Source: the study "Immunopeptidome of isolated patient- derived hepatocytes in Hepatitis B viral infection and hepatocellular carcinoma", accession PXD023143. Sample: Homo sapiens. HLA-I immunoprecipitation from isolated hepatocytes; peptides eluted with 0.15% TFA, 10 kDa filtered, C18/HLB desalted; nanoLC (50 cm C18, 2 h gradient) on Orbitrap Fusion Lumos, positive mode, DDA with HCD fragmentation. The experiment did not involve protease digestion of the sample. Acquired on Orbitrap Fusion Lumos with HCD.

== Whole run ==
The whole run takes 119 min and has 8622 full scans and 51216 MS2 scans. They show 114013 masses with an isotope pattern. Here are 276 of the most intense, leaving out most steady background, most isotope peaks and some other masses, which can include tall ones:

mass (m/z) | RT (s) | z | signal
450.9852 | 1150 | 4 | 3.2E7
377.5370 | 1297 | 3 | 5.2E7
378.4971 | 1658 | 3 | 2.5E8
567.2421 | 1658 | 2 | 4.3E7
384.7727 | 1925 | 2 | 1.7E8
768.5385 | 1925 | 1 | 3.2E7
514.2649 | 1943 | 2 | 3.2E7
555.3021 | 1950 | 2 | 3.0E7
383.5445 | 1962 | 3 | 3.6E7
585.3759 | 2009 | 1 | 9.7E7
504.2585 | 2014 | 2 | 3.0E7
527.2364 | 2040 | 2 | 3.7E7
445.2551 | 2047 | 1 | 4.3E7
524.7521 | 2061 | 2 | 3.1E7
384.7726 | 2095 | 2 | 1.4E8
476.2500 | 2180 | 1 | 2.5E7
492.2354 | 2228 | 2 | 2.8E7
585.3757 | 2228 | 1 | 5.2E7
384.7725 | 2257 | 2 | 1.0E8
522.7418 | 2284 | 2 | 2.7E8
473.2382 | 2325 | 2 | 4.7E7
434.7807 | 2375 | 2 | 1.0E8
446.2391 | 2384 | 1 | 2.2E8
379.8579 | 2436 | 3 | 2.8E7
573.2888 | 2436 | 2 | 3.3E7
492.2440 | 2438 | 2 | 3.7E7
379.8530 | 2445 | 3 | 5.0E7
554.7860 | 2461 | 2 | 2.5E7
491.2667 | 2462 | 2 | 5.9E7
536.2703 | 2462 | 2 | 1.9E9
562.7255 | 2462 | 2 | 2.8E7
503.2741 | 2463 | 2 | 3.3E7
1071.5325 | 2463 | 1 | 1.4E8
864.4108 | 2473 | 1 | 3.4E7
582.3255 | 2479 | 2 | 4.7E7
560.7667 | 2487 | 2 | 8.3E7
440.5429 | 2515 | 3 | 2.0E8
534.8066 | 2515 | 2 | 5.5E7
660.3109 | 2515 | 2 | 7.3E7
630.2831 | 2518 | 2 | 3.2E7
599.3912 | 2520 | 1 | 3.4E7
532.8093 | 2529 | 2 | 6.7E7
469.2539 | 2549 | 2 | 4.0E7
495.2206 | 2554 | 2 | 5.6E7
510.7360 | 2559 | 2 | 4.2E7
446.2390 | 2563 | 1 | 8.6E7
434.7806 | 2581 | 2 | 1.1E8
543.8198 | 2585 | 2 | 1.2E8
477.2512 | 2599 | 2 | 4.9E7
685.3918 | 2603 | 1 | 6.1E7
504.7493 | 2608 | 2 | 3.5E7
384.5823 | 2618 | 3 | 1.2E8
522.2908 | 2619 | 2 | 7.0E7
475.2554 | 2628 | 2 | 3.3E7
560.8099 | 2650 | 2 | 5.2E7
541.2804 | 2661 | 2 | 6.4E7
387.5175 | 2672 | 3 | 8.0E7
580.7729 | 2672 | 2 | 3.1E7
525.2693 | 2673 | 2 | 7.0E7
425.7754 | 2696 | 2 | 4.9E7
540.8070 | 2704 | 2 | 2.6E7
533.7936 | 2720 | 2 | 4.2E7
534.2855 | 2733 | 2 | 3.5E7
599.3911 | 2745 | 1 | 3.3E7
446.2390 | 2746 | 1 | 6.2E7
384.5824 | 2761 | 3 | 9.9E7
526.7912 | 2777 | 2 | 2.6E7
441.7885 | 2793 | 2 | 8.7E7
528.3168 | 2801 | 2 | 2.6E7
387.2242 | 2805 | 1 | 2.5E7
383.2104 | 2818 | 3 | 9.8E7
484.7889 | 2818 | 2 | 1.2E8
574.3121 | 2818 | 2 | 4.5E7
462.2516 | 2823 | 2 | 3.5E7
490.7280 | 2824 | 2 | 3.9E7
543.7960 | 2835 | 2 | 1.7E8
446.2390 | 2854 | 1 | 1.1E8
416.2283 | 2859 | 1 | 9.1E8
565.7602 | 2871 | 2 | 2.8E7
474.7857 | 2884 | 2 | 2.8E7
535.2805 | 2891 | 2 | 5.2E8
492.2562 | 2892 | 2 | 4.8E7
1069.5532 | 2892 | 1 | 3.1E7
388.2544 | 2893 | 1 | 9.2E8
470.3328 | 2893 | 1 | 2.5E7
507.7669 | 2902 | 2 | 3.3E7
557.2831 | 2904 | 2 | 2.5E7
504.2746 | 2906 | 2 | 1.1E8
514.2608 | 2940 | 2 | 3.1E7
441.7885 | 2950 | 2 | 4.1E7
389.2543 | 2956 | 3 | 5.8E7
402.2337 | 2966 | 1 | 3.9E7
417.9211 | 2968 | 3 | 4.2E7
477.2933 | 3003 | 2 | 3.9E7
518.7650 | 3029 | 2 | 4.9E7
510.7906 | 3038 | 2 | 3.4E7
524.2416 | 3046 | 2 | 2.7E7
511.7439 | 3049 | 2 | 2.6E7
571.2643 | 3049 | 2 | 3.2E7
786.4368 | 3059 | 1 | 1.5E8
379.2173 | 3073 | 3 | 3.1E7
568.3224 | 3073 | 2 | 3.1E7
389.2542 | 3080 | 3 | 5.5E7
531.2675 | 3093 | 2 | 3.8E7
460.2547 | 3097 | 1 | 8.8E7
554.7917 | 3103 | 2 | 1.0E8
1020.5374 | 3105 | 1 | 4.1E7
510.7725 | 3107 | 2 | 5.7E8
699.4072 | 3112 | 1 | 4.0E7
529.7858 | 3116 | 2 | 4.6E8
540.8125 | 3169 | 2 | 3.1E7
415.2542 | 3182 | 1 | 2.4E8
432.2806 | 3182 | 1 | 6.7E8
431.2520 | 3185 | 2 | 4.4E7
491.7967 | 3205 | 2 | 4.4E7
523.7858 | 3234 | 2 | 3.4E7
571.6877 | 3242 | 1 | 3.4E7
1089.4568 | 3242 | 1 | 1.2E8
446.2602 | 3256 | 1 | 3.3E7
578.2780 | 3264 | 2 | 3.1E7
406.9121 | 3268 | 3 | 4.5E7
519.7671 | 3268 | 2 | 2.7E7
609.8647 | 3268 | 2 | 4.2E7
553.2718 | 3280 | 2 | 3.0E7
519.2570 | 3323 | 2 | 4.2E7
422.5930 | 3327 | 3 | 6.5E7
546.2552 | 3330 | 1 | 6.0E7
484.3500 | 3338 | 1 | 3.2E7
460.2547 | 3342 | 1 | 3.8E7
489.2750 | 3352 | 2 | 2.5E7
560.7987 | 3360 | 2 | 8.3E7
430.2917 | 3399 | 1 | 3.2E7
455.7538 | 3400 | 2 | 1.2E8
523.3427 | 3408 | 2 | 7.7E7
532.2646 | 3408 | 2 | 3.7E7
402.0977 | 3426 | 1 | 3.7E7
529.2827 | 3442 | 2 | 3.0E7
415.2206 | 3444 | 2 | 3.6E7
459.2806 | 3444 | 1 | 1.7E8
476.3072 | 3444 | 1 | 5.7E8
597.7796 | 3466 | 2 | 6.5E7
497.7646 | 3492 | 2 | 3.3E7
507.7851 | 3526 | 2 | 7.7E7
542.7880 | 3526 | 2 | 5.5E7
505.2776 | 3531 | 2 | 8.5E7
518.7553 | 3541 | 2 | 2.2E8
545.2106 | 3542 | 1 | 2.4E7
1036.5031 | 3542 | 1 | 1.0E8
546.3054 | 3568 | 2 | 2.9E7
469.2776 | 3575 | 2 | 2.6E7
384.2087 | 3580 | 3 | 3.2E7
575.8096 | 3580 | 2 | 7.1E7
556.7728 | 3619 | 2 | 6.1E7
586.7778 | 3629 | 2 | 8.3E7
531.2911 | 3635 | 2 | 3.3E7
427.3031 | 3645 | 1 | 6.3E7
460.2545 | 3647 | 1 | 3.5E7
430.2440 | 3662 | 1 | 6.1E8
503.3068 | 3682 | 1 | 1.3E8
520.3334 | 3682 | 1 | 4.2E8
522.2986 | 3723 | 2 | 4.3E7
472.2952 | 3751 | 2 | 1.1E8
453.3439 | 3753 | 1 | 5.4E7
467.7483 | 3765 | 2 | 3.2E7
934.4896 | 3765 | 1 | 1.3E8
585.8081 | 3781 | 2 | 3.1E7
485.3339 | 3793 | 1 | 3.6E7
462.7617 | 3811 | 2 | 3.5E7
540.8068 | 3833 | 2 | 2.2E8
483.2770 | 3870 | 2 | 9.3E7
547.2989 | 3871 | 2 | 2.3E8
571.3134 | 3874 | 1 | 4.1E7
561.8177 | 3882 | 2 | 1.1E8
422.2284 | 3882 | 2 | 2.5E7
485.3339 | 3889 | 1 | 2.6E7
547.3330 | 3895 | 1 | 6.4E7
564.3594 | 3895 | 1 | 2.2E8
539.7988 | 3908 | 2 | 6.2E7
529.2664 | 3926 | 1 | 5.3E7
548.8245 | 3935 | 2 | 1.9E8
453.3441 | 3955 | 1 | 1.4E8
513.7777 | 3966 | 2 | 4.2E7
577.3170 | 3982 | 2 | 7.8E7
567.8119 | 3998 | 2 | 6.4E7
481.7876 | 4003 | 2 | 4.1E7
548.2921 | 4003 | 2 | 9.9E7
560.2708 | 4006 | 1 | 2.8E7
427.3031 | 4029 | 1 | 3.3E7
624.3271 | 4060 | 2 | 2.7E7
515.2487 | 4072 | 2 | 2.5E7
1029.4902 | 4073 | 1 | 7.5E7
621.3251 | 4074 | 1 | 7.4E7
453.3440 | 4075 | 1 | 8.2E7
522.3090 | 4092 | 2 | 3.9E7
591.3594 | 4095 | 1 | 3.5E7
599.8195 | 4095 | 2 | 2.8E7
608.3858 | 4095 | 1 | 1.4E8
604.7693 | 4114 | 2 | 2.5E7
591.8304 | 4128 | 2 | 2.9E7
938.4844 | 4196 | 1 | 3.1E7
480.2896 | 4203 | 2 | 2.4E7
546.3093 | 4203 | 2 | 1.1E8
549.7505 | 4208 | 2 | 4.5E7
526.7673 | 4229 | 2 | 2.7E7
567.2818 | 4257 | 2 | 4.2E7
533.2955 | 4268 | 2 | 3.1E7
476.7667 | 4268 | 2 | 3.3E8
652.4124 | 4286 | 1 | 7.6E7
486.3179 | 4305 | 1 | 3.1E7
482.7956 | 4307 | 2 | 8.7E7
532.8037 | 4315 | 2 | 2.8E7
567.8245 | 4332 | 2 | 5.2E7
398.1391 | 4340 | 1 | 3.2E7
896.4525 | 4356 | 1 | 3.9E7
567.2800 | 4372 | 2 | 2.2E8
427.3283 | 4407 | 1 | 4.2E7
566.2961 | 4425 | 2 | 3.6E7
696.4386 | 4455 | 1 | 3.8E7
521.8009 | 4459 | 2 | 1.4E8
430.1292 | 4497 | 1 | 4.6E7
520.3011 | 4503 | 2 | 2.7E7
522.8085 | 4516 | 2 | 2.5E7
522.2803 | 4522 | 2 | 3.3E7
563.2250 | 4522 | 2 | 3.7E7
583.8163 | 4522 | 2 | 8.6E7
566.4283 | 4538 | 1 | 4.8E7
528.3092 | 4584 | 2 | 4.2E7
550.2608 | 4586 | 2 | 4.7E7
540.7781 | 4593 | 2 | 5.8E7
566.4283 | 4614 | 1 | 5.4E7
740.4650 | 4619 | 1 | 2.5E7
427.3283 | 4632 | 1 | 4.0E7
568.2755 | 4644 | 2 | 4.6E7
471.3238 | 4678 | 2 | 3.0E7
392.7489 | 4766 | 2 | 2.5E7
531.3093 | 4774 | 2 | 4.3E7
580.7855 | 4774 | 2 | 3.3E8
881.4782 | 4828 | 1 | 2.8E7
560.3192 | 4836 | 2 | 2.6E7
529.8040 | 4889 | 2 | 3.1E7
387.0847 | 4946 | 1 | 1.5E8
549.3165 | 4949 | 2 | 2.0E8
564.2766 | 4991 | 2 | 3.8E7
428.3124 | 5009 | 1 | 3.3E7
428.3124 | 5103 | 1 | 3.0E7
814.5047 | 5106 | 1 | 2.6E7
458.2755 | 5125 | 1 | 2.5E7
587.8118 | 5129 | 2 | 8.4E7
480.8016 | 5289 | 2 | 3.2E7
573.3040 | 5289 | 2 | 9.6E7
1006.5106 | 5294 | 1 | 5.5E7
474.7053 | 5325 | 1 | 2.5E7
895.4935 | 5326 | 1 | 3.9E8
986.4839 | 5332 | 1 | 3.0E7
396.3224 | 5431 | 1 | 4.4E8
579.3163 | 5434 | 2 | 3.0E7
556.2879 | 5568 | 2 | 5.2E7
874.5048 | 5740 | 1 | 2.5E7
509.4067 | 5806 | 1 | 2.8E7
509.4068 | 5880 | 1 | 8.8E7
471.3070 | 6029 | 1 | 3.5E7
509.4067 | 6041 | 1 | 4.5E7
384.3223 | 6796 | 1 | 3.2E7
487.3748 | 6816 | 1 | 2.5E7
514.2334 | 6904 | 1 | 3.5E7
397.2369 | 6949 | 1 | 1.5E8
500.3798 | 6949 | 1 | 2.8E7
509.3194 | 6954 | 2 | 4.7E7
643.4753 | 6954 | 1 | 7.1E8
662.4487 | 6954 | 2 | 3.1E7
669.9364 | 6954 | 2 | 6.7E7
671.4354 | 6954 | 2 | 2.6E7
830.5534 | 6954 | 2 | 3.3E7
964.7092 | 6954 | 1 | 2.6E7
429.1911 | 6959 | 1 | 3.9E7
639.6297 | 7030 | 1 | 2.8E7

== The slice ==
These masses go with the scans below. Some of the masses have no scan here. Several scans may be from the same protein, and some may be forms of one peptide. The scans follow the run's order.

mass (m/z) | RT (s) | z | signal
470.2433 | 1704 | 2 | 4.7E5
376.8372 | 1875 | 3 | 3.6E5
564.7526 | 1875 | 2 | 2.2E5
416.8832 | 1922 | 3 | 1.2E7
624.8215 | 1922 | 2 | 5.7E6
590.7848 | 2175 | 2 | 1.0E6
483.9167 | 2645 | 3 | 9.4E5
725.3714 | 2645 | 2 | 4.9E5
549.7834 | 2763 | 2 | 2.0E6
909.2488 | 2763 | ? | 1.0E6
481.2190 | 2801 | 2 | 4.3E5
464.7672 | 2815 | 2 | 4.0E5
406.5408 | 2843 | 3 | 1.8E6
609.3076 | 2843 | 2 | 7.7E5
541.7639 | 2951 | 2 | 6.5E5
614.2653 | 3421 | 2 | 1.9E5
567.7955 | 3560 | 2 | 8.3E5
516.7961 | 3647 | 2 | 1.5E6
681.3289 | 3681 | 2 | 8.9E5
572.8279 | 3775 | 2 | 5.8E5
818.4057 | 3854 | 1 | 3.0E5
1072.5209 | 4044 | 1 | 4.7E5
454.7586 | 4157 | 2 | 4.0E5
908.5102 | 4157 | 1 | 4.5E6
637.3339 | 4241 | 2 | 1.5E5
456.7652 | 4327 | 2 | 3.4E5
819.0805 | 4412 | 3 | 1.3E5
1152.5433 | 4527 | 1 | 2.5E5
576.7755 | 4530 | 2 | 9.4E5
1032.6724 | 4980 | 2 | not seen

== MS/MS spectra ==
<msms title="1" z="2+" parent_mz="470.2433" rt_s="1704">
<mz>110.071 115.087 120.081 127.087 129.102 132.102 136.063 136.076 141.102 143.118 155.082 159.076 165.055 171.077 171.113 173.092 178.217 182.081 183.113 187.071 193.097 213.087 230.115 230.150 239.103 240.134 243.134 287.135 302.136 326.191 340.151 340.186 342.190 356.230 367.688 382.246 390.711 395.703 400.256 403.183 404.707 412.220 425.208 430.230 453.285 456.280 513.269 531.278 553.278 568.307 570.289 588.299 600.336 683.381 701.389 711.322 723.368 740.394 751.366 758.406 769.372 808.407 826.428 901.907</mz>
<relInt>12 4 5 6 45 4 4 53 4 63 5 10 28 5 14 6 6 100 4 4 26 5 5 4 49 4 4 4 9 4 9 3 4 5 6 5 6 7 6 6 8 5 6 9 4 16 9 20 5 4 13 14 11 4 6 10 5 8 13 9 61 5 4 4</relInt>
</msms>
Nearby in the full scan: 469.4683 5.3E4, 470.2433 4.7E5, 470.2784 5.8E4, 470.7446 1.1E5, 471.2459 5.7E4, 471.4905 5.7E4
Peptide: AVKTAETGY, 0.99
Source protein: DNA-directed RNA polymerase II subunit RPB1 (POLR2A, P24928) (or a close relative)
Labelled peaks: 182.081 [y1], 239.103 [y2], 340.151 [y3], 769.372 [y7], 171.113 [b2], 400.256 [b4], 600.336 [b6], 701.389 [b7], 758.406 [b8], 751.366 [y7-H2O], 382.246 [b4-H2O], 453.285 [b5-H2O], 342.190 [b7-H2O^2], 740.394 [b8-H2O], 143.118 [a2], 155.082 [internal TA-H2O], 159.076 [internal TG], 173.092 [internal TA], 230.150 [internal KT], 302.136 [internal TAE], 403.183 [internal TAET], 430.230 [internal KTAE], 136.076 [imm(Y)]

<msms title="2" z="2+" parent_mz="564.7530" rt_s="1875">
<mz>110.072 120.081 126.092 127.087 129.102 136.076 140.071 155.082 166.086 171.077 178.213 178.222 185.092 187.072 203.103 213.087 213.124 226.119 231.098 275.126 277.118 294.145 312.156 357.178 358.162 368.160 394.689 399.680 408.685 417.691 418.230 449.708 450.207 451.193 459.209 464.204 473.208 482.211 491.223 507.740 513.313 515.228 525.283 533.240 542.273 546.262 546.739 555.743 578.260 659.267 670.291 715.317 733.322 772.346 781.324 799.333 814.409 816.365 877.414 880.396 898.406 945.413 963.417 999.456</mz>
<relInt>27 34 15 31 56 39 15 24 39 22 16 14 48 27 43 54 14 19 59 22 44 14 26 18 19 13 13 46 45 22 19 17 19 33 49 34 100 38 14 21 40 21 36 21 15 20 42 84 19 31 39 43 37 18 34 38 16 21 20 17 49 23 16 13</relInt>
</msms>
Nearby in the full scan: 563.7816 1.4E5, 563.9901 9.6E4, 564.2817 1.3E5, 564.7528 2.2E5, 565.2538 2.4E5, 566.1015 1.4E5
Peptide: ETVEHHTEF, 0.99
Source protein: Peroxisomal targeting signal 2 receptor (PEX7, O00628)
Labelled peaks: 166.086 [y1], 533.240 [y4], 670.291 [y5], 799.333 [y6], 898.406 [y7], 449.708 [y7^2], 999.456 [y8], 231.098 [b2], 459.209 [b4], 733.322 [b6], 417.691 [b7^2], 963.417 [b8], 482.211 [b8^2], 277.118 [y2-H2O], 515.228 [y4-H2O], 781.324 [y6-H2O], 880.396 [y7-H2O], 491.223 [y8-H2O^2], 213.087 [b2-H2O], 312.156 [b3-H2O], 578.260 [b5-H2O], 715.317 [b6-H2O], 358.162 [b6-H2O^2], 816.365 [b7-H2O], 408.685 [b7-H2O^2], 945.413 [b8-H2O], 473.208 [b8-H2O^2], 203.103 [a2], 555.743 [prec-H2O^2], 275.126 [internal HH], 368.160 [internal HTE], 110.072 [imm(H)], 120.081 [imm(F)], 450.207 [y7^2 iso1]

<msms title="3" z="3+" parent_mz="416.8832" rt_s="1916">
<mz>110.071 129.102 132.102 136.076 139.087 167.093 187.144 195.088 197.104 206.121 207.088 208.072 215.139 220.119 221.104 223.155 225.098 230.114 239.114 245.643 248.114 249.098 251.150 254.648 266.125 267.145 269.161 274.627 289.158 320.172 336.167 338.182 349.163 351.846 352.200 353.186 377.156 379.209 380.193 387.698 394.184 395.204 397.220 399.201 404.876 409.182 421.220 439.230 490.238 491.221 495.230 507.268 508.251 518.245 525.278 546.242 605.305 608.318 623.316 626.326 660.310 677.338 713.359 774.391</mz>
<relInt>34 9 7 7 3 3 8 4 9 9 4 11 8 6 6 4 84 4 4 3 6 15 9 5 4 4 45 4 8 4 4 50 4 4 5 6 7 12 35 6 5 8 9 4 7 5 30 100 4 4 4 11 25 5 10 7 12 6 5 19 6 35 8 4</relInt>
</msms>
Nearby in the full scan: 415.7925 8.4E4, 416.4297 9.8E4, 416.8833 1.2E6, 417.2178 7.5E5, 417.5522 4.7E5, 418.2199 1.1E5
Peptide: SHITPSTQQHL, 0.99
Source protein: Bax inhibitor 1 (TMBIM6, P55061)
Labelled peaks: 132.102 [y1], 269.161 [y2], 397.220 [y3], 525.278 [y4], 626.326 [y5], 713.359 [y6], 225.098 [b2], 338.182 [b3], 439.230 [b4], 220.119 [b4^2], 623.316 [b6], 251.150 [y2-H2O], 379.209 [y3-H2O], 380.193 [y3-NH3], 507.268 [y4-H2O], 508.251 [y4-NH3], 608.318 [y5-H2O], 207.088 [b2-H2O], 320.172 [b3-H2O], 421.220 [b4-H2O], 605.305 [b6-H2O], 197.104 [a2], 187.144 [internal IT-CO], 215.139 [internal IT], 230.114 [internal TQ], 266.125 [internal QH], 352.200 [internal HIT], 394.184 [internal QQH], 495.230 [internal TQQH], 110.071 [imm(H)]

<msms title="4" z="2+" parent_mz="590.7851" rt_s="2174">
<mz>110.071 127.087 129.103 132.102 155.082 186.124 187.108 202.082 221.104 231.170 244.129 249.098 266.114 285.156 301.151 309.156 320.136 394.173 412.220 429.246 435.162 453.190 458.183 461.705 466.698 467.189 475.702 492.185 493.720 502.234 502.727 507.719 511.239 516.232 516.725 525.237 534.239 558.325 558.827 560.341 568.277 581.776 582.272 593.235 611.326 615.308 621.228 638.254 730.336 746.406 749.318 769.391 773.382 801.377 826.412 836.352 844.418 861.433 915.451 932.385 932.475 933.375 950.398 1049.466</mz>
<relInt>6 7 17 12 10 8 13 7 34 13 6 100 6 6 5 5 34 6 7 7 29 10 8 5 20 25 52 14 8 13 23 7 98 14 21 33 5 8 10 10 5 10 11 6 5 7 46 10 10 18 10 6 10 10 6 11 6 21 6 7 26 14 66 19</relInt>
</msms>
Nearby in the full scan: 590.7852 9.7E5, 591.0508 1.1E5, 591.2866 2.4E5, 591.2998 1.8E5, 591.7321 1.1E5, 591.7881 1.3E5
Peptide: (pyro)-QHADGEKSNVL, 0.99
Source protein: Prospero homeobox protein 1 (PROX1, Q92786)
Labelled peaks: 132.102 [y1], 231.170 [y2], 560.341 [y5], 746.406 [y7], 861.433 [y8], 932.475 [y9], 249.098 [b2], 320.136 [b3], 435.162 [b4], 492.185 [b5], 621.228 [b6], 749.318 [b7], 836.352 [b8], 950.398 [b9], 475.702 [b9^2], 1049.466 [b10], 525.237 [b10^2], 915.451 [y9-NH3], 932.385 [b9-H2O], 933.375 [b9-NH3], 466.698 [b9-H2O^2], 467.189 [b9-NH3^2], 516.232 [b10-H2O^2], 516.725 [b10-NH3^2], 221.104 [a2], 593.235 [a6], 581.776 [prec-H2O^2], 582.272 [prec-NH3^2], 202.082 [internal SN], 301.151 [internal SNV], 429.246 [internal KSNV], 110.071 [imm(H)]

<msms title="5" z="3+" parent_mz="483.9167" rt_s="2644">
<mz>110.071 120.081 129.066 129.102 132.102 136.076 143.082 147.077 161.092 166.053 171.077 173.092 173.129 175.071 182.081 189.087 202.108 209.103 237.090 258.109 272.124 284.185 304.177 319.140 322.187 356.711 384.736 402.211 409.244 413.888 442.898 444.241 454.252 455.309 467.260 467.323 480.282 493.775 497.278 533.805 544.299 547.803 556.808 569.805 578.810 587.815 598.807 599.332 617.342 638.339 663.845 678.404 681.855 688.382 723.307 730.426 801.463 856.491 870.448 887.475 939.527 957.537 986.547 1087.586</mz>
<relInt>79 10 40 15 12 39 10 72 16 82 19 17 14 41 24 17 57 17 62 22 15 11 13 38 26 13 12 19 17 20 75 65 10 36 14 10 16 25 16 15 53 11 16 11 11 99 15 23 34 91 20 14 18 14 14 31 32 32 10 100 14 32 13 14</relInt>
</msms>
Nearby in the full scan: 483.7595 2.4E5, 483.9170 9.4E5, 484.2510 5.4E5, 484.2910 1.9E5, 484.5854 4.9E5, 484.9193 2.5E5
Peptide: SSTSTVPRITTHY, 0.99
Source protein: Electron transfer flavoprotein-ubiquinone oxidoreductase, mitochondrial (ETFDH, Q16134)
Labelled peaks: 182.081 [y1], 319.140 [y2], 887.475 [y7], 444.241 [y7^2], 986.547 [y8], 493.775 [y8^2], 1087.586 [y9], 544.299 [y9^2], 587.815 [y10^2], 638.339 [y11^2], 681.855 [y12^2], 175.071 [b2], 870.448 [y7-NH3], 578.810 [y10-H2O^2], 258.109 [b3-H2O], 147.077 [a2], 161.092 [internal ST-CO], 171.077 [internal ST-H2O], 189.087 [internal ST], 110.071 [imm(H)], 136.076 [imm(Y)]

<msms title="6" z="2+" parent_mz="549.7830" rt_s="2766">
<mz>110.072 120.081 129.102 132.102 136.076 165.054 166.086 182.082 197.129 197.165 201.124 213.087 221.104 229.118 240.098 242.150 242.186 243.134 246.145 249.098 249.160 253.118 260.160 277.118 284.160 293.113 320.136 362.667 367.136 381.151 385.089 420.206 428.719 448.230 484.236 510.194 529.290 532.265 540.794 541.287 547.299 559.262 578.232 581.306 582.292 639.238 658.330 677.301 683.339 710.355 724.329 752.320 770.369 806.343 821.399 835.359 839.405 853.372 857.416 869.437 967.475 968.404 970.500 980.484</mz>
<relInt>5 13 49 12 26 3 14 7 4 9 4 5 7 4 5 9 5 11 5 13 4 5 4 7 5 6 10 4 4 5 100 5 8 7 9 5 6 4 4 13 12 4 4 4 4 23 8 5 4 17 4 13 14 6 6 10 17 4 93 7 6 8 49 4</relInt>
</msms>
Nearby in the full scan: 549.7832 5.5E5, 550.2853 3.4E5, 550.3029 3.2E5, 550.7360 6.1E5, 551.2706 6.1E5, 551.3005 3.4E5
Peptide: (pyro)-QHAKVYEQL, 0.99
Source protein: Cerebellar degeneration-related protein 2 (CDR2, Q01850) (or a close relative)
Labelled peaks: 132.102 [y1], 260.160 [y2], 249.098 [b2], 320.136 [b3], 448.230 [b4], 547.299 [b5], 839.405 [b7], 420.206 [b7^2], 484.236 [b8^2], 242.150 [y2-H2O], 243.134 [y2-NH3], 970.500 [y8-NH3], 529.290 [b5-H2O], 821.399 [b7-H2O], 221.104 [a2], 110.072 [imm(H)], 136.076 [imm(Y)]
Another precursor seems to contribute: NHDPNVEEF, charge 2, m/z 550.74; its peaks: 166.086 [y1], 367.136 [b3], 578.232 [b5], 677.301 [b6], 806.343 [b7]

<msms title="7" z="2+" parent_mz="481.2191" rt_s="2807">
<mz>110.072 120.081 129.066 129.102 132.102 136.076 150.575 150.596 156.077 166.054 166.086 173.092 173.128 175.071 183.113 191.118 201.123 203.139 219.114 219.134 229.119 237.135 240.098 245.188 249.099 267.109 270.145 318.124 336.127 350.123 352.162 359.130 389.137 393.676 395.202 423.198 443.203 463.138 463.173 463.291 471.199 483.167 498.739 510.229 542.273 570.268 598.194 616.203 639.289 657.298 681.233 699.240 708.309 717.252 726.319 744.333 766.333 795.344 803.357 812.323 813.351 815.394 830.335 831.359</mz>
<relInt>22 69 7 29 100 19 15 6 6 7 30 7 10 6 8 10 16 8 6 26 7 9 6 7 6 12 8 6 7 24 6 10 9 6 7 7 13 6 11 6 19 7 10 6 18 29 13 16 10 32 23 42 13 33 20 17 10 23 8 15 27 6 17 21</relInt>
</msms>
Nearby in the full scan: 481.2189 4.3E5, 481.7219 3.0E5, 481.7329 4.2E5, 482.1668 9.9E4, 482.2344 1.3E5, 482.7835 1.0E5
Peptide: EHSM(ox)DTLL, 0.98
Source protein: Copper transport protein ATOX1 (ATOX1, O00244)
Labelled peaks: 132.102 [y1], 245.188 [y2], 267.109 [b2], 616.203 [b5], 717.252 [b6], 359.130 [b6^2], 830.335 [b7], 249.099 [b2-H2O], 336.127 [b3-H2O], 483.167 [b4-H2O], 598.194 [b5-H2O], 699.240 [b6-H2O], 350.123 [b6-H2O^2], 766.333 [b7-CH4SO], 812.323 [b7-H2O], 110.072 [imm(H)]

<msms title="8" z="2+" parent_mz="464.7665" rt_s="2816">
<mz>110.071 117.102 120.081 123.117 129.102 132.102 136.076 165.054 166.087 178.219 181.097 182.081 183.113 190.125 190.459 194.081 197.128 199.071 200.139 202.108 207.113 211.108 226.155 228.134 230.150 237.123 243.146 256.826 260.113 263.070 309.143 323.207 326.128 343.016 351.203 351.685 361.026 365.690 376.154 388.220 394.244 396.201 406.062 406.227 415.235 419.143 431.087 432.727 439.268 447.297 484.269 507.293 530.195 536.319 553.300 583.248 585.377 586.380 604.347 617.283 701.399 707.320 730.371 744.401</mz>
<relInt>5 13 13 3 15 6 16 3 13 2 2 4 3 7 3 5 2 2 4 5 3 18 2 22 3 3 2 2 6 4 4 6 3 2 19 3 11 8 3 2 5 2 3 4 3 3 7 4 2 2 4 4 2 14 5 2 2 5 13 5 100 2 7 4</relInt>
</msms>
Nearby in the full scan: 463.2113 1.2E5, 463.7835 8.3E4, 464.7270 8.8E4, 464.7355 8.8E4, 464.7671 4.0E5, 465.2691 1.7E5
Peptide: VQPPKAAAF, 0.95
Source protein: Ribosome production factor 1 (RPF1, Q9H9Y2)
Labelled peaks: 166.087 [y1], 237.123 [y2], 507.293 [y5], 604.347 [y6], 701.399 [y7], 351.203 [y7^2], 415.235 [y8^2], 228.134 [b2], 211.108 [b2-NH3], 200.139 [a2], 226.155 [internal PK], 323.207 [internal PPK], 394.244 [internal PPKA], 439.268 [internal PKAAA], 536.319 [internal PPKAAA], 120.081 [imm(F)]

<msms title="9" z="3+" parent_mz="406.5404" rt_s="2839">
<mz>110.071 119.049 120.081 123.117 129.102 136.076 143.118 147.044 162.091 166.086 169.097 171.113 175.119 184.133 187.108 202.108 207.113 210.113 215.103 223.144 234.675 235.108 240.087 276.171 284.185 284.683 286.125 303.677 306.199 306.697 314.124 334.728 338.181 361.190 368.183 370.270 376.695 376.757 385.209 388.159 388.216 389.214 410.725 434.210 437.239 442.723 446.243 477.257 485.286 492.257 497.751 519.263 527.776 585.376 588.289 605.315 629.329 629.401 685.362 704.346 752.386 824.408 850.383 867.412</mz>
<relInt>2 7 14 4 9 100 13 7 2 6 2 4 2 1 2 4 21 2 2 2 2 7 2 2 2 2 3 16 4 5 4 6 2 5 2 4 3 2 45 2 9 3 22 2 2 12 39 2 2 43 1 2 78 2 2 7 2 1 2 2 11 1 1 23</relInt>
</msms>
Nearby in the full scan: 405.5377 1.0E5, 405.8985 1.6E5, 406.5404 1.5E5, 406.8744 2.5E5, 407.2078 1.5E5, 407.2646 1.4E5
Peptide: YAVDFQRRY, 0.98
Source protein: 1,4-alpha-glucan-branching enzyme (GBE1, Q04446)
Labelled peaks: 338.181 [y2], 385.209 [y5^2], 442.723 [y6^2], 492.257 [y7^2], 527.776 [y8^2], 235.108 [b2], 477.257 [y3-NH3], 605.315 [y4-NH3], 752.386 [y5-NH3], 376.695 [y5-NH3^2], 867.412 [y6-NH3], 434.210 [y6-NH3^2], 519.263 [y8-NH3^2], 207.113 [a2], 143.118 [internal AV-CO], 171.113 [internal AV], 187.108 [internal VD-CO], 215.103 [internal VD], 120.081 [imm(F)], 136.076 [imm(Y)]

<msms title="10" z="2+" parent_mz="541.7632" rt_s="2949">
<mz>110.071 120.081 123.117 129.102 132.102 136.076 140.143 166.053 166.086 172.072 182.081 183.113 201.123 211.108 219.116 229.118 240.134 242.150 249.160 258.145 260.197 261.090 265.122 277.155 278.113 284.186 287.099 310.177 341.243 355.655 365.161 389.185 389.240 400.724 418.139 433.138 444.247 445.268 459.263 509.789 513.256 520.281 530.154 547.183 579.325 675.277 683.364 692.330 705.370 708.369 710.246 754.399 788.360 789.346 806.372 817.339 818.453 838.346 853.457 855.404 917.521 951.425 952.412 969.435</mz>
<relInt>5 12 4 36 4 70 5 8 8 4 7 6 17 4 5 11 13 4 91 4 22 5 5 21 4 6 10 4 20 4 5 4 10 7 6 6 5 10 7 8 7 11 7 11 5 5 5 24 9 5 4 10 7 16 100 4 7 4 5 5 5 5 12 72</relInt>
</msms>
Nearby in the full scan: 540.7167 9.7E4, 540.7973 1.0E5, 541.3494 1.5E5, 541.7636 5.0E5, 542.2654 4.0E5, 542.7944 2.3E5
Peptide: IYNGDMEKI, 0.99
Source protein: BCL2/adenovirus E1B 19 kDa protein-interacting protein 3 (BNIP3, Q12983)
Labelled peaks: 132.102 [y1], 260.197 [y2], 389.240 [y3], 520.281 [y4], 692.330 [y6], 806.372 [y7], 969.435 [y8], 277.155 [b2], 951.425 [b8], 788.360 [y7-H2O], 789.346 [y7-NH3], 952.412 [y8-NH3], 249.160 [a2], 172.072 [internal NG], 240.134 [internal EK-H2O], 258.145 [internal EK], 261.090 [internal ME], 278.113 [internal YN], 287.099 [internal NGD], 389.185 [internal MEK], 418.139 [internal NGDM], 433.138 [internal GDME], 136.076 [imm(Y)]

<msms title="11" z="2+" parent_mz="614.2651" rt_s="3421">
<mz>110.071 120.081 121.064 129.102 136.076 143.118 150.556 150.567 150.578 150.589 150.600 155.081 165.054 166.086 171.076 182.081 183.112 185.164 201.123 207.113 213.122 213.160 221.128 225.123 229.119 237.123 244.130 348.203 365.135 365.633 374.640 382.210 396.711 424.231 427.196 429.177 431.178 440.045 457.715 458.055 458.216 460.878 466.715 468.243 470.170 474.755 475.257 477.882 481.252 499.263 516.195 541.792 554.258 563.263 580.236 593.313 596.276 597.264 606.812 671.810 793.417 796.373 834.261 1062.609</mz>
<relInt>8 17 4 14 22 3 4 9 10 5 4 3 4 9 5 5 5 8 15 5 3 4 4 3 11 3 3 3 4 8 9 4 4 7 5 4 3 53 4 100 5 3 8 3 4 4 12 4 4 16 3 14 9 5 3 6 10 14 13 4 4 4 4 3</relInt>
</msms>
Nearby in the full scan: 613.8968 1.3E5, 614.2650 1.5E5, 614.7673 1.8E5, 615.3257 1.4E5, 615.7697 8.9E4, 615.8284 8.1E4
Peptide: not identified

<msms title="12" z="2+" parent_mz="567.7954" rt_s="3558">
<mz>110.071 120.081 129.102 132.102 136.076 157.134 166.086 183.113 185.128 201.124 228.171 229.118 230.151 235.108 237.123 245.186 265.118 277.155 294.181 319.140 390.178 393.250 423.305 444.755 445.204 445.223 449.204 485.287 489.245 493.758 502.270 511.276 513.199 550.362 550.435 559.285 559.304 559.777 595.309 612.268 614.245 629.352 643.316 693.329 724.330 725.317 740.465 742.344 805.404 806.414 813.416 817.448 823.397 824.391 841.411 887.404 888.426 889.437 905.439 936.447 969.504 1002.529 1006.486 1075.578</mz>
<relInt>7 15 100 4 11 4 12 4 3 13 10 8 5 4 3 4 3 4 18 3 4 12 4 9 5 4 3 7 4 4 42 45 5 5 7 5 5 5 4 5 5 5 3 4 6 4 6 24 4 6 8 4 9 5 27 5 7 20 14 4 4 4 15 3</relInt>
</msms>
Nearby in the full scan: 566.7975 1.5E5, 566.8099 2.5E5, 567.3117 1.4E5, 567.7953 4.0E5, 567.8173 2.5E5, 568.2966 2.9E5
Peptide: KTYFSDVKF, 0.99
Source protein: Prospero homeobox protein 1 (PROX1, Q92786)
Labelled peaks: 166.086 [y1], 294.181 [y2], 393.250 [y3], 595.309 [y5], 905.439 [y7], 1006.486 [y8], 230.151 [b2], 742.344 [b6], 841.411 [b7], 969.504 [b8], 277.155 [y2-NH3], 724.330 [b6-H2O], 725.317 [b6-NH3], 823.397 [b7-H2O], 824.391 [b7-NH3], 813.416 [a7], 559.285 [prec-NH3^2], 449.204 [internal FSDV], 513.199 [internal YFSD], 120.081 [imm(F)], 136.076 [imm(Y)]

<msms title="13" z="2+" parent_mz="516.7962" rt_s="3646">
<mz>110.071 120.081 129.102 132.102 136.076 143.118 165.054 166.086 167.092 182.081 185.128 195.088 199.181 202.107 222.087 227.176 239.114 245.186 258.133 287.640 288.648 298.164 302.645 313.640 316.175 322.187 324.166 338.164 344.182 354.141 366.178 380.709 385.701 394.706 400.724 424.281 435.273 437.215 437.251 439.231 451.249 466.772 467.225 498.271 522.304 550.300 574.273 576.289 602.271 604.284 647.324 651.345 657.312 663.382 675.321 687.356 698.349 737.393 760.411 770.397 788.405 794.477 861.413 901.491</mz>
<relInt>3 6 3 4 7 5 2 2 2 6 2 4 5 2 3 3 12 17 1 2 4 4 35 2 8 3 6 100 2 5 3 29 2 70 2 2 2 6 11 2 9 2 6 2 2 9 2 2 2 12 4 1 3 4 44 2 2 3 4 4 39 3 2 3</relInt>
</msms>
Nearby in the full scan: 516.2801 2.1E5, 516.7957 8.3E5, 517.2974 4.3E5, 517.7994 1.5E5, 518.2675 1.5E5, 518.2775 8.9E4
Peptide: THDIHALIL, 0.99
Source protein: Glutaryl-CoA dehydrogenase, mitochondrial (GCDH, Q92947)
Labelled peaks: 132.102 [y1], 245.186 [y2], 794.477 [y7], 239.114 [b2], 354.141 [b3], 467.225 [b4], 604.284 [b5], 302.645 [b5^2], 675.321 [b6], 338.164 [b6^2], 788.405 [b7], 394.706 [b7^2], 901.491 [b8], 451.249 [b8^2], 227.176 [y2-H2O], 657.312 [b6-H2O], 770.397 [b7-H2O], 385.701 [b7-H2O^2], 439.231 [a4], 576.289 [a5], 647.324 [a6], 760.411 [a7], 185.128 [internal AL], 322.187 [internal IHA], 366.178 [internal HDI], 435.273 [internal IHAL], 437.215 [internal DIHA], 110.071 [imm(H)]

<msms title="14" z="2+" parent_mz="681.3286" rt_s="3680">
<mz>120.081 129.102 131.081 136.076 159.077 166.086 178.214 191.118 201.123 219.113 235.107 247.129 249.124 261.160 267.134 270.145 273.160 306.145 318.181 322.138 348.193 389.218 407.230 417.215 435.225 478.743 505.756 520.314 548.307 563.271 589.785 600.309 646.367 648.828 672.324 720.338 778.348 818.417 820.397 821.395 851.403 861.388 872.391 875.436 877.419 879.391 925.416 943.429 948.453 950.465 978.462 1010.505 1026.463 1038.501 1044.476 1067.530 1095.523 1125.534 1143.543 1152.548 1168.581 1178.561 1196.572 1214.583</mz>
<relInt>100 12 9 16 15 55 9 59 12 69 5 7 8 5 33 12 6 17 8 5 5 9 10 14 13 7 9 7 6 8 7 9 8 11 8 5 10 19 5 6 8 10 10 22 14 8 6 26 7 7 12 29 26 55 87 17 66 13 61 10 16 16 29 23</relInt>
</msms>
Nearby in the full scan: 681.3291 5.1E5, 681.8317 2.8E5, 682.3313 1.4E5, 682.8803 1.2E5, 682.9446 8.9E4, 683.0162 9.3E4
Peptide: FAVTARGDGYGTF, 0.99
Source protein: APOBEC1 complementation factor (A1CF, Q9NQ94)
Labelled peaks: 166.086 [y1], 267.134 [y2], 872.391 [y8], 943.429 [y9], 1044.476 [y10], 1143.543 [y11], 1214.583 [y12], 219.113 [b2], 318.181 [b3], 646.367 [b6], 818.417 [b8], 875.436 [b9], 1038.501 [b10], 1095.523 [b11], 1196.572 [b12], 249.124 [y2-H2O], 306.145 [y3-H2O], 925.416 [y9-H2O], 1026.463 [y10-H2O], 1125.534 [y11-H2O], 563.271 [y11-H2O^2], 1178.561 [b12-H2O], 589.785 [b12-H2O^2], 191.118 [a2], 1010.505 [a10], 1067.530 [a11], 1168.581 [a12], 672.324 [prec-H2O^2], 131.081 [internal GT-CO], 159.077 [internal GT], 201.123 [internal VT], 322.138 [internal YGT], 120.081 [imm(F)], 136.076 [imm(Y)]

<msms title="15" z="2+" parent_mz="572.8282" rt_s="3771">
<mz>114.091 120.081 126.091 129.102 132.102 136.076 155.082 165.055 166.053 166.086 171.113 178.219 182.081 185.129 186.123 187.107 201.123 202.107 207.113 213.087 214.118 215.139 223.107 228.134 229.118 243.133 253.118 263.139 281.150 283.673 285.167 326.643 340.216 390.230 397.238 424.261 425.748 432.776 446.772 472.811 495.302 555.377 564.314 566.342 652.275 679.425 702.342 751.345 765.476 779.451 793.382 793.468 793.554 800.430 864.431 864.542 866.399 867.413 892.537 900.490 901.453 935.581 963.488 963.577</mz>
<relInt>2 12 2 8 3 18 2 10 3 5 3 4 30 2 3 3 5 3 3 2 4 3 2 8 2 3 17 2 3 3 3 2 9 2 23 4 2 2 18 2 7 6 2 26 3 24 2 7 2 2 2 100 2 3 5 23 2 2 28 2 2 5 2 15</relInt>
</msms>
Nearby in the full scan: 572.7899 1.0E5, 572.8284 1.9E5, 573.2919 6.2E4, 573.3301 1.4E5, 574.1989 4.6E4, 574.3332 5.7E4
Peptide: RQPLALNVAY, 0.99
Source protein: Interleukin enhancer-binding factor 2 (ILF2, Q12905)
Labelled peaks: 182.081 [y1], 253.118 [y2], 285.167 [b2], 495.302 [b4], 566.342 [b5], 283.673 [b5^2], 679.425 [b6], 340.216 [b6^2], 793.468 [b7], 397.238 [b7^2], 892.537 [b8], 446.772 [b8^2], 963.577 [b9], 765.476 [a7], 864.542 [a8], 935.581 [a9], 564.314 [prec-NH3^2], 171.113 [internal VA], 185.129 [internal LA], 186.123 [internal NV-CO], 214.118 [internal NV], 228.134 [internal LN], 136.076 [imm(Y)]

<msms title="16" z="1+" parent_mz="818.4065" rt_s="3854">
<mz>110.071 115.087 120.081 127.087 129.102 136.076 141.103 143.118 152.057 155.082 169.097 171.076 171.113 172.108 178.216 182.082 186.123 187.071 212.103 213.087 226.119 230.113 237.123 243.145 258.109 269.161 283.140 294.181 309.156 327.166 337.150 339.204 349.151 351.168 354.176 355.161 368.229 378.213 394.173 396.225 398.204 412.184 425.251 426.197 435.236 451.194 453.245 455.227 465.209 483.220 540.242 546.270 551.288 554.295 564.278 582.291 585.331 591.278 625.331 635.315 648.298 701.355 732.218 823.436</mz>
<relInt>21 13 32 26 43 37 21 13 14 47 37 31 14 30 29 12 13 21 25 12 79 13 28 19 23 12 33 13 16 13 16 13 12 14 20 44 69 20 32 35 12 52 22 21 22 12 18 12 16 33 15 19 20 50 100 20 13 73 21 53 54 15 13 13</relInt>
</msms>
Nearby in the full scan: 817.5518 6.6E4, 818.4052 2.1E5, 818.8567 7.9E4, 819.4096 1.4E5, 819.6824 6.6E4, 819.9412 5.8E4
Peptide: GLGPAGEAF, 0.99
Source protein: Solute carrier family 22 member 1 (SLC22A1, O15245)
Labelled peaks: 237.123 [y2], 591.278 [y6], 648.298 [y7], 171.113 [b2], 396.225 [b5], 453.245 [b6], 582.291 [b7], 378.213 [b5-H2O], 435.236 [b6-H2O], 564.278 [b7-H2O], 635.315 [b8-H2O], 143.118 [a2], 368.229 [a5], 425.251 [a6], 554.295 [a7], 226.119 [internal GPA], 258.109 [internal AGE], 283.140 [internal GPAG], 339.204 [internal LGPA], 355.161 [internal PAGE], 426.197 [internal PAGEA], 120.081 [imm(F)]

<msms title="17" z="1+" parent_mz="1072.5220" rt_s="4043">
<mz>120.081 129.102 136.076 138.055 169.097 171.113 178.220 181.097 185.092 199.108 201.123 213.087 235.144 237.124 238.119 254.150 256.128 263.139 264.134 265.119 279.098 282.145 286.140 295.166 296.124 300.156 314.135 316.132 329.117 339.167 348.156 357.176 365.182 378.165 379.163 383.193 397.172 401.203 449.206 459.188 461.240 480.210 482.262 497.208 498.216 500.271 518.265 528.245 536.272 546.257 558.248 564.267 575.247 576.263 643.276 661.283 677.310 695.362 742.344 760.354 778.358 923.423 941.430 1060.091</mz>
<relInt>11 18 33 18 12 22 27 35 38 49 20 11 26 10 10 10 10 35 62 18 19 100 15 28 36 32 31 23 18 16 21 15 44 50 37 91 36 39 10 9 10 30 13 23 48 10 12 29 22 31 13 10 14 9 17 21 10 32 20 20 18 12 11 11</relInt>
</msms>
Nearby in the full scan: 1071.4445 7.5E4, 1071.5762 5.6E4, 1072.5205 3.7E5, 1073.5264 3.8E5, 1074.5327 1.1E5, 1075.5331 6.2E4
Peptide: VYDPTTTYL, 0.99
Source protein: APOBEC1 complementation factor (A1CF, Q9NQ94)
Labelled peaks: 295.166 [y2], 695.362 [y6], 263.139 [b2], 378.165 [b3], 576.263 [b5], 677.310 [b6], 778.358 [b7], 941.430 [b8], 558.248 [b5-H2O], 760.354 [b7-H2O], 923.423 [b8-H2O], 235.144 [a2], 136.076 [imm(Y)]

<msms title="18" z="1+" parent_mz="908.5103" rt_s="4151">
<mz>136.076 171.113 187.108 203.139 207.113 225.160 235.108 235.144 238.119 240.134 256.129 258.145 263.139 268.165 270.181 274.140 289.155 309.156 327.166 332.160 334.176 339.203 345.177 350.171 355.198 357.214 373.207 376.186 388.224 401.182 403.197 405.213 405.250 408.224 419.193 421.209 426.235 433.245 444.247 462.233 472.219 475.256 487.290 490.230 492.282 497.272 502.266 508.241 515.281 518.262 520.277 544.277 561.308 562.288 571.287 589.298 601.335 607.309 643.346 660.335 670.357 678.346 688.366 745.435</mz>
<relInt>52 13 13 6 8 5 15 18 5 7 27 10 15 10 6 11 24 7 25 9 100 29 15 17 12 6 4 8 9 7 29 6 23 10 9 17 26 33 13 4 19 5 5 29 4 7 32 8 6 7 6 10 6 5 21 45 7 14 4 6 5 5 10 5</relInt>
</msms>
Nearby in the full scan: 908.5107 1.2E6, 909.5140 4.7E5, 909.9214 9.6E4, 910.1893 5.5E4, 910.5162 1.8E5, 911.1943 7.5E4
Peptide: VAYVSSVAL, 0.95
Source protein: Protein CNPPD1 (CNPPD1, Q9BV87)
Labelled peaks: 203.139 [y2], 171.113 [b2], 334.176 [b3], 433.245 [b4], 520.277 [b5], 607.309 [b6], 502.266 [b5-H2O], 589.298 [b6-H2O], 688.366 [b7-H2O], 405.250 [a4], 492.282 [a5], 240.134 [internal SVA-H2O], 256.129 [internal VSS-H2O], 258.145 [internal SVA], 274.140 [internal VSS], 332.160 [internal YVS-H2O], 345.177 [internal SSVA], 350.171 [internal YVS], 373.207 [internal VSSV], 421.209 [internal AYVS], 136.076 [imm(Y)]

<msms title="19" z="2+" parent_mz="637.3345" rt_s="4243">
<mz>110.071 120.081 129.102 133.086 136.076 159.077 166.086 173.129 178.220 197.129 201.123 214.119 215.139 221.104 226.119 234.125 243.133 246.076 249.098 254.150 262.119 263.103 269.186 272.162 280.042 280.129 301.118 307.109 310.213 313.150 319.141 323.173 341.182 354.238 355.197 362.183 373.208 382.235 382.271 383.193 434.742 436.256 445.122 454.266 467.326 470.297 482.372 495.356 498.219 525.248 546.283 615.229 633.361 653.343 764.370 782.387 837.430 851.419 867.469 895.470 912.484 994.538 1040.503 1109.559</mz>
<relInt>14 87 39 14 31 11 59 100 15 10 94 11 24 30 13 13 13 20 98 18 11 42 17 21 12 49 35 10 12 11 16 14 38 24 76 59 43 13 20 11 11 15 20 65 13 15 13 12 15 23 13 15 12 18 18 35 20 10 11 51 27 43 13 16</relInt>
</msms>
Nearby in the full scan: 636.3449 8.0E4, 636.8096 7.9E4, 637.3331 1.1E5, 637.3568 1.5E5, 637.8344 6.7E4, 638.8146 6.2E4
Peptide: (pyro)-QHIYKEIVNF, 0.99
Source protein: Mitogen-activated protein kinase 13 (MAPK13, O15264)
Labelled peaks: 166.086 [y1], 280.129 [y2], 912.484 [y7], 249.098 [b2], 362.183 [b3], 525.248 [b4], 653.343 [b5], 782.387 [b6], 895.470 [b7], 994.538 [b8], 262.119 [y2-H2O], 263.103 [y2-NH3], 764.370 [b6-H2O], 546.283 [b9-NH3^2], 221.104 [a2], 867.469 [a7], 470.297 [internal KEIV], 110.071 [imm(H)], 120.081 [imm(F)], 136.076 [imm(Y)]

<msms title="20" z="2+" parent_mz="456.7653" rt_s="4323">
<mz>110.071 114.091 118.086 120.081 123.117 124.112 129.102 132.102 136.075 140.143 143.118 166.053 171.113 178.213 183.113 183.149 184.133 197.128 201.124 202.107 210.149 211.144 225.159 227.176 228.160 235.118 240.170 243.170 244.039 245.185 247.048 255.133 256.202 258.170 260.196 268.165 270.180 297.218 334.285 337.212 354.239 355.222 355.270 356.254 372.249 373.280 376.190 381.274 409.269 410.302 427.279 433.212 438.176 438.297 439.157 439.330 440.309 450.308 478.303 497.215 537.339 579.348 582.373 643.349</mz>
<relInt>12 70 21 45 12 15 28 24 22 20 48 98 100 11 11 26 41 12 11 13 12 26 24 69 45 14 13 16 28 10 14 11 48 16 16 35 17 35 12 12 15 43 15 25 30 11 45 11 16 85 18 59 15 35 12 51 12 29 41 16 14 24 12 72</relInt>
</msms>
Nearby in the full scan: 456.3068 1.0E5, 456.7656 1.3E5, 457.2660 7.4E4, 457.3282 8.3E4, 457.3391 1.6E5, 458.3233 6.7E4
Peptide: VAVPLGPIM(ox), 0.99
Source protein: Serine/threonine-protein phosphatase 6 regulatory subunit 2 (PPP6R2, O75170)
Labelled peaks: 166.053 [y1], 376.190 [y3], 433.212 [y4], 643.349 [y6], 171.113 [b2], 270.180 [b3], 537.339 [b6], 579.348 [y6-CH4SO], 143.118 [a2], 268.165 [internal AVP], 478.303 [internal PLGPI]

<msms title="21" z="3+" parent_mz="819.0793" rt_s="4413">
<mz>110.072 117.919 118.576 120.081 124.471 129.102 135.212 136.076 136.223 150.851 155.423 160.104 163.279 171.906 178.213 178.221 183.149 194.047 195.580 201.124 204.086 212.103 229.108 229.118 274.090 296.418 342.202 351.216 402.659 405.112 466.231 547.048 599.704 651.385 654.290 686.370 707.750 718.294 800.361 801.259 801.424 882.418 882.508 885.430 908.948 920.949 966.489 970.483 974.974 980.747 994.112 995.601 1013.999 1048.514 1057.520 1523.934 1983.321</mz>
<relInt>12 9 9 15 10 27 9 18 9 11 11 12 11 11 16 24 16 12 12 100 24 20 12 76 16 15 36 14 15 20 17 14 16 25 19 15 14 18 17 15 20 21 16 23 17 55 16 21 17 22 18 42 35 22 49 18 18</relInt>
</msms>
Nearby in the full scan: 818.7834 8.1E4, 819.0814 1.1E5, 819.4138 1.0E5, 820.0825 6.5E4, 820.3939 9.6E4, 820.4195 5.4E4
Peptide: DLLSSVALSGTNHEHDQPAHLTL, 0.90
Source protein: Electron transfer flavoprotein-ubiquinone oxidoreductase, mitochondrial (ETFDH, Q16134)
Labelled peaks: 651.385 [y6], 885.430 [y16^2], 920.949 [y17^2], 970.483 [y18^2], 1013.999 [y19^2], 1057.520 [y20^2], 229.118 [b2], 342.202 [b3], 686.370 [b7], 1048.514 [y20-H2O^2], 201.124 [a2], 110.072 [imm(H)]

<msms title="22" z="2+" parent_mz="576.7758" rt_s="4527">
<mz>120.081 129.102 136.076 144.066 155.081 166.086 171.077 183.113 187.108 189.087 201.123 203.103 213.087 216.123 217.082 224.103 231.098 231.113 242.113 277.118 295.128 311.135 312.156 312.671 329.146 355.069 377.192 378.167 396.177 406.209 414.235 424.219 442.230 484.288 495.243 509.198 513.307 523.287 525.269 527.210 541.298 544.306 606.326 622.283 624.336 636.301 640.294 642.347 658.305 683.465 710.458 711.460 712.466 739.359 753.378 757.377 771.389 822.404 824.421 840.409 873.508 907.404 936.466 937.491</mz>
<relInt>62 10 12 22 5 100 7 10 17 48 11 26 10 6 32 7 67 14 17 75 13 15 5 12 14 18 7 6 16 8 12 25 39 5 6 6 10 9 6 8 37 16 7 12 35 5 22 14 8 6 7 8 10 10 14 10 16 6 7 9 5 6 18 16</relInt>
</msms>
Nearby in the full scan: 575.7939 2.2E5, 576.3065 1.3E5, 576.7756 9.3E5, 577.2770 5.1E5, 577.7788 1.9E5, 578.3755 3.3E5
Peptide: DTPGSSIVTEF, 0.99
Source protein: Solute carrier family 22 member 1 (SLC22A1, O15245)
Labelled peaks: 166.086 [y1], 295.128 [y2], 396.177 [y3], 495.243 [y4], 936.466 [y9], 217.082 [b2], 658.305 [b7], 757.377 [b8], 277.118 [y2-H2O], 378.167 [y3-H2O], 527.210 [b6-H2O], 640.294 [b7-H2O], 739.359 [b8-H2O], 840.409 [b9-H2O], 189.087 [a2], 155.081 [internal PG], 183.113 [internal SI-H2O], 201.123 [internal SI], 203.103 [internal TE-CO], 213.087 [internal TE-H2O], 224.103 [internal PGS-H2O], 231.098 [internal TE], 242.113 [internal PGS], 329.146 [internal PGSS], 442.230 [internal PGSSI], 541.298 [internal PGSSIV], 120.081 [imm(F)]

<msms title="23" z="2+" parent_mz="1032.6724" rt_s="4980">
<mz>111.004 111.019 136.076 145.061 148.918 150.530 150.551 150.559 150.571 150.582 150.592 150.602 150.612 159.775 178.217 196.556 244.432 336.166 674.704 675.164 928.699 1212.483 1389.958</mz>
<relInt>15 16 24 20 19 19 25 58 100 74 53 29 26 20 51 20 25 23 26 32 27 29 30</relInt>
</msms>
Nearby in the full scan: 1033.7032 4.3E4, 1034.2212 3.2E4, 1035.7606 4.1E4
Peptide: not identified

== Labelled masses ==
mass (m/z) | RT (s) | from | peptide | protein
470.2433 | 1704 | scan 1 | AVKTAETGY | POLR2A (or a close relative)
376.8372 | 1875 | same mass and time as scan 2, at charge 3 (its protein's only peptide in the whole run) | ETVEHHTEF | PEX7 (rests on one peptide)
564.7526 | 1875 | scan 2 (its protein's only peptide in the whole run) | ETVEHHTEF | PEX7 (rests on one peptide)
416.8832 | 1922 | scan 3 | SHITPSTQQHL | TMBIM6
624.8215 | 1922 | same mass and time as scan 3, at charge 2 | SHITPSTQQHL | TMBIM6
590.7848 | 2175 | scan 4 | (pyro)-QHADGEKSNVL | PROX1
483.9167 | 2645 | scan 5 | SSTSTVPRITTHY | ETFDH
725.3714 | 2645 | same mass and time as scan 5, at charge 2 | SSTSTVPRITTHY | ETFDH
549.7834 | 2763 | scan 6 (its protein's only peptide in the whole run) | (pyro)-QHAKVYEQL | CDR2 (or a close relative) (rests on one peptide)
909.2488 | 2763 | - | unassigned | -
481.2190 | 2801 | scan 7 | EHSM(ox)DTLL | ATOX1
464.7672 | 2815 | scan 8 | VQPPKAAAF | RPF1
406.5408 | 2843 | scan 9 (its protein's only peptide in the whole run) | YAVDFQRRY | GBE1 (rests on one peptide)
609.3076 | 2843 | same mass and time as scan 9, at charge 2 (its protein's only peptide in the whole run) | YAVDFQRRY | GBE1 (rests on one peptide)
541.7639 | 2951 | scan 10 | IYNGDMEKI | BNIP3
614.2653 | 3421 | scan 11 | unassigned | -
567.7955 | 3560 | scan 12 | KTYFSDVKF | PROX1
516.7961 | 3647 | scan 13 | THDIHALIL | GCDH
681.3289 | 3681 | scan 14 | FAVTARGDGYGTF | A1CF
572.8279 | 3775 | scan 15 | RQPLALNVAY | ILF2
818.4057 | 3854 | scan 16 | GLGPAGEAF | SLC22A1
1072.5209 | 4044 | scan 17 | VYDPTTTYL | A1CF
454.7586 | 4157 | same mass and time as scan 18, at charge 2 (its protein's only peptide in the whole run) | VAYVSSVAL | CNPPD1 (rests on one peptide)
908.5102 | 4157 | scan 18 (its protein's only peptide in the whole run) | VAYVSSVAL | CNPPD1 (rests on one peptide)
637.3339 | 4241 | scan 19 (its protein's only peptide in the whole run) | (pyro)-QHIYKEIVNF | MAPK13 (rests on one peptide)
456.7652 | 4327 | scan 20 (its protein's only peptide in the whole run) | VAVPLGPIM(ox) | PPP6R2 (rests on one peptide)
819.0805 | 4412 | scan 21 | DLLSSVALSGTNHEHDQPAHLTL | ETFDH
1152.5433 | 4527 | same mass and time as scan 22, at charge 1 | DTPGSSIVTEF | SLC22A1
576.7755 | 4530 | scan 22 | DTPGSSIVTEF | SLC22A1
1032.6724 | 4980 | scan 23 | unassigned | -

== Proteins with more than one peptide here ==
- Scans 4 and 12: 2 peptides of Prospero homeobox protein 1 (PROX1, Q92786). These scans cover residues 60-70 and 604-612 of its 737 residues.
- Scans 5 and 21: 2 peptides of Electron transfer flavoprotein-ubiquinone oxidoreductase, mitochondrial (ETFDH, Q16134). These scans cover residues 34-46 and 517-539 of its 617 residues.
- Scans 14 and 17: 2 peptides of APOBEC1 complementation factor (A1CF, Q9NQ94). These scans cover residues 334-342 and 582-594 of its 594 residues.
- Scans 16 and 22: 2 peptides of Solute carrier family 22 member 1 (SLC22A1, O15245). These scans cover residues 76-84 and 128-138 of its 554 residues.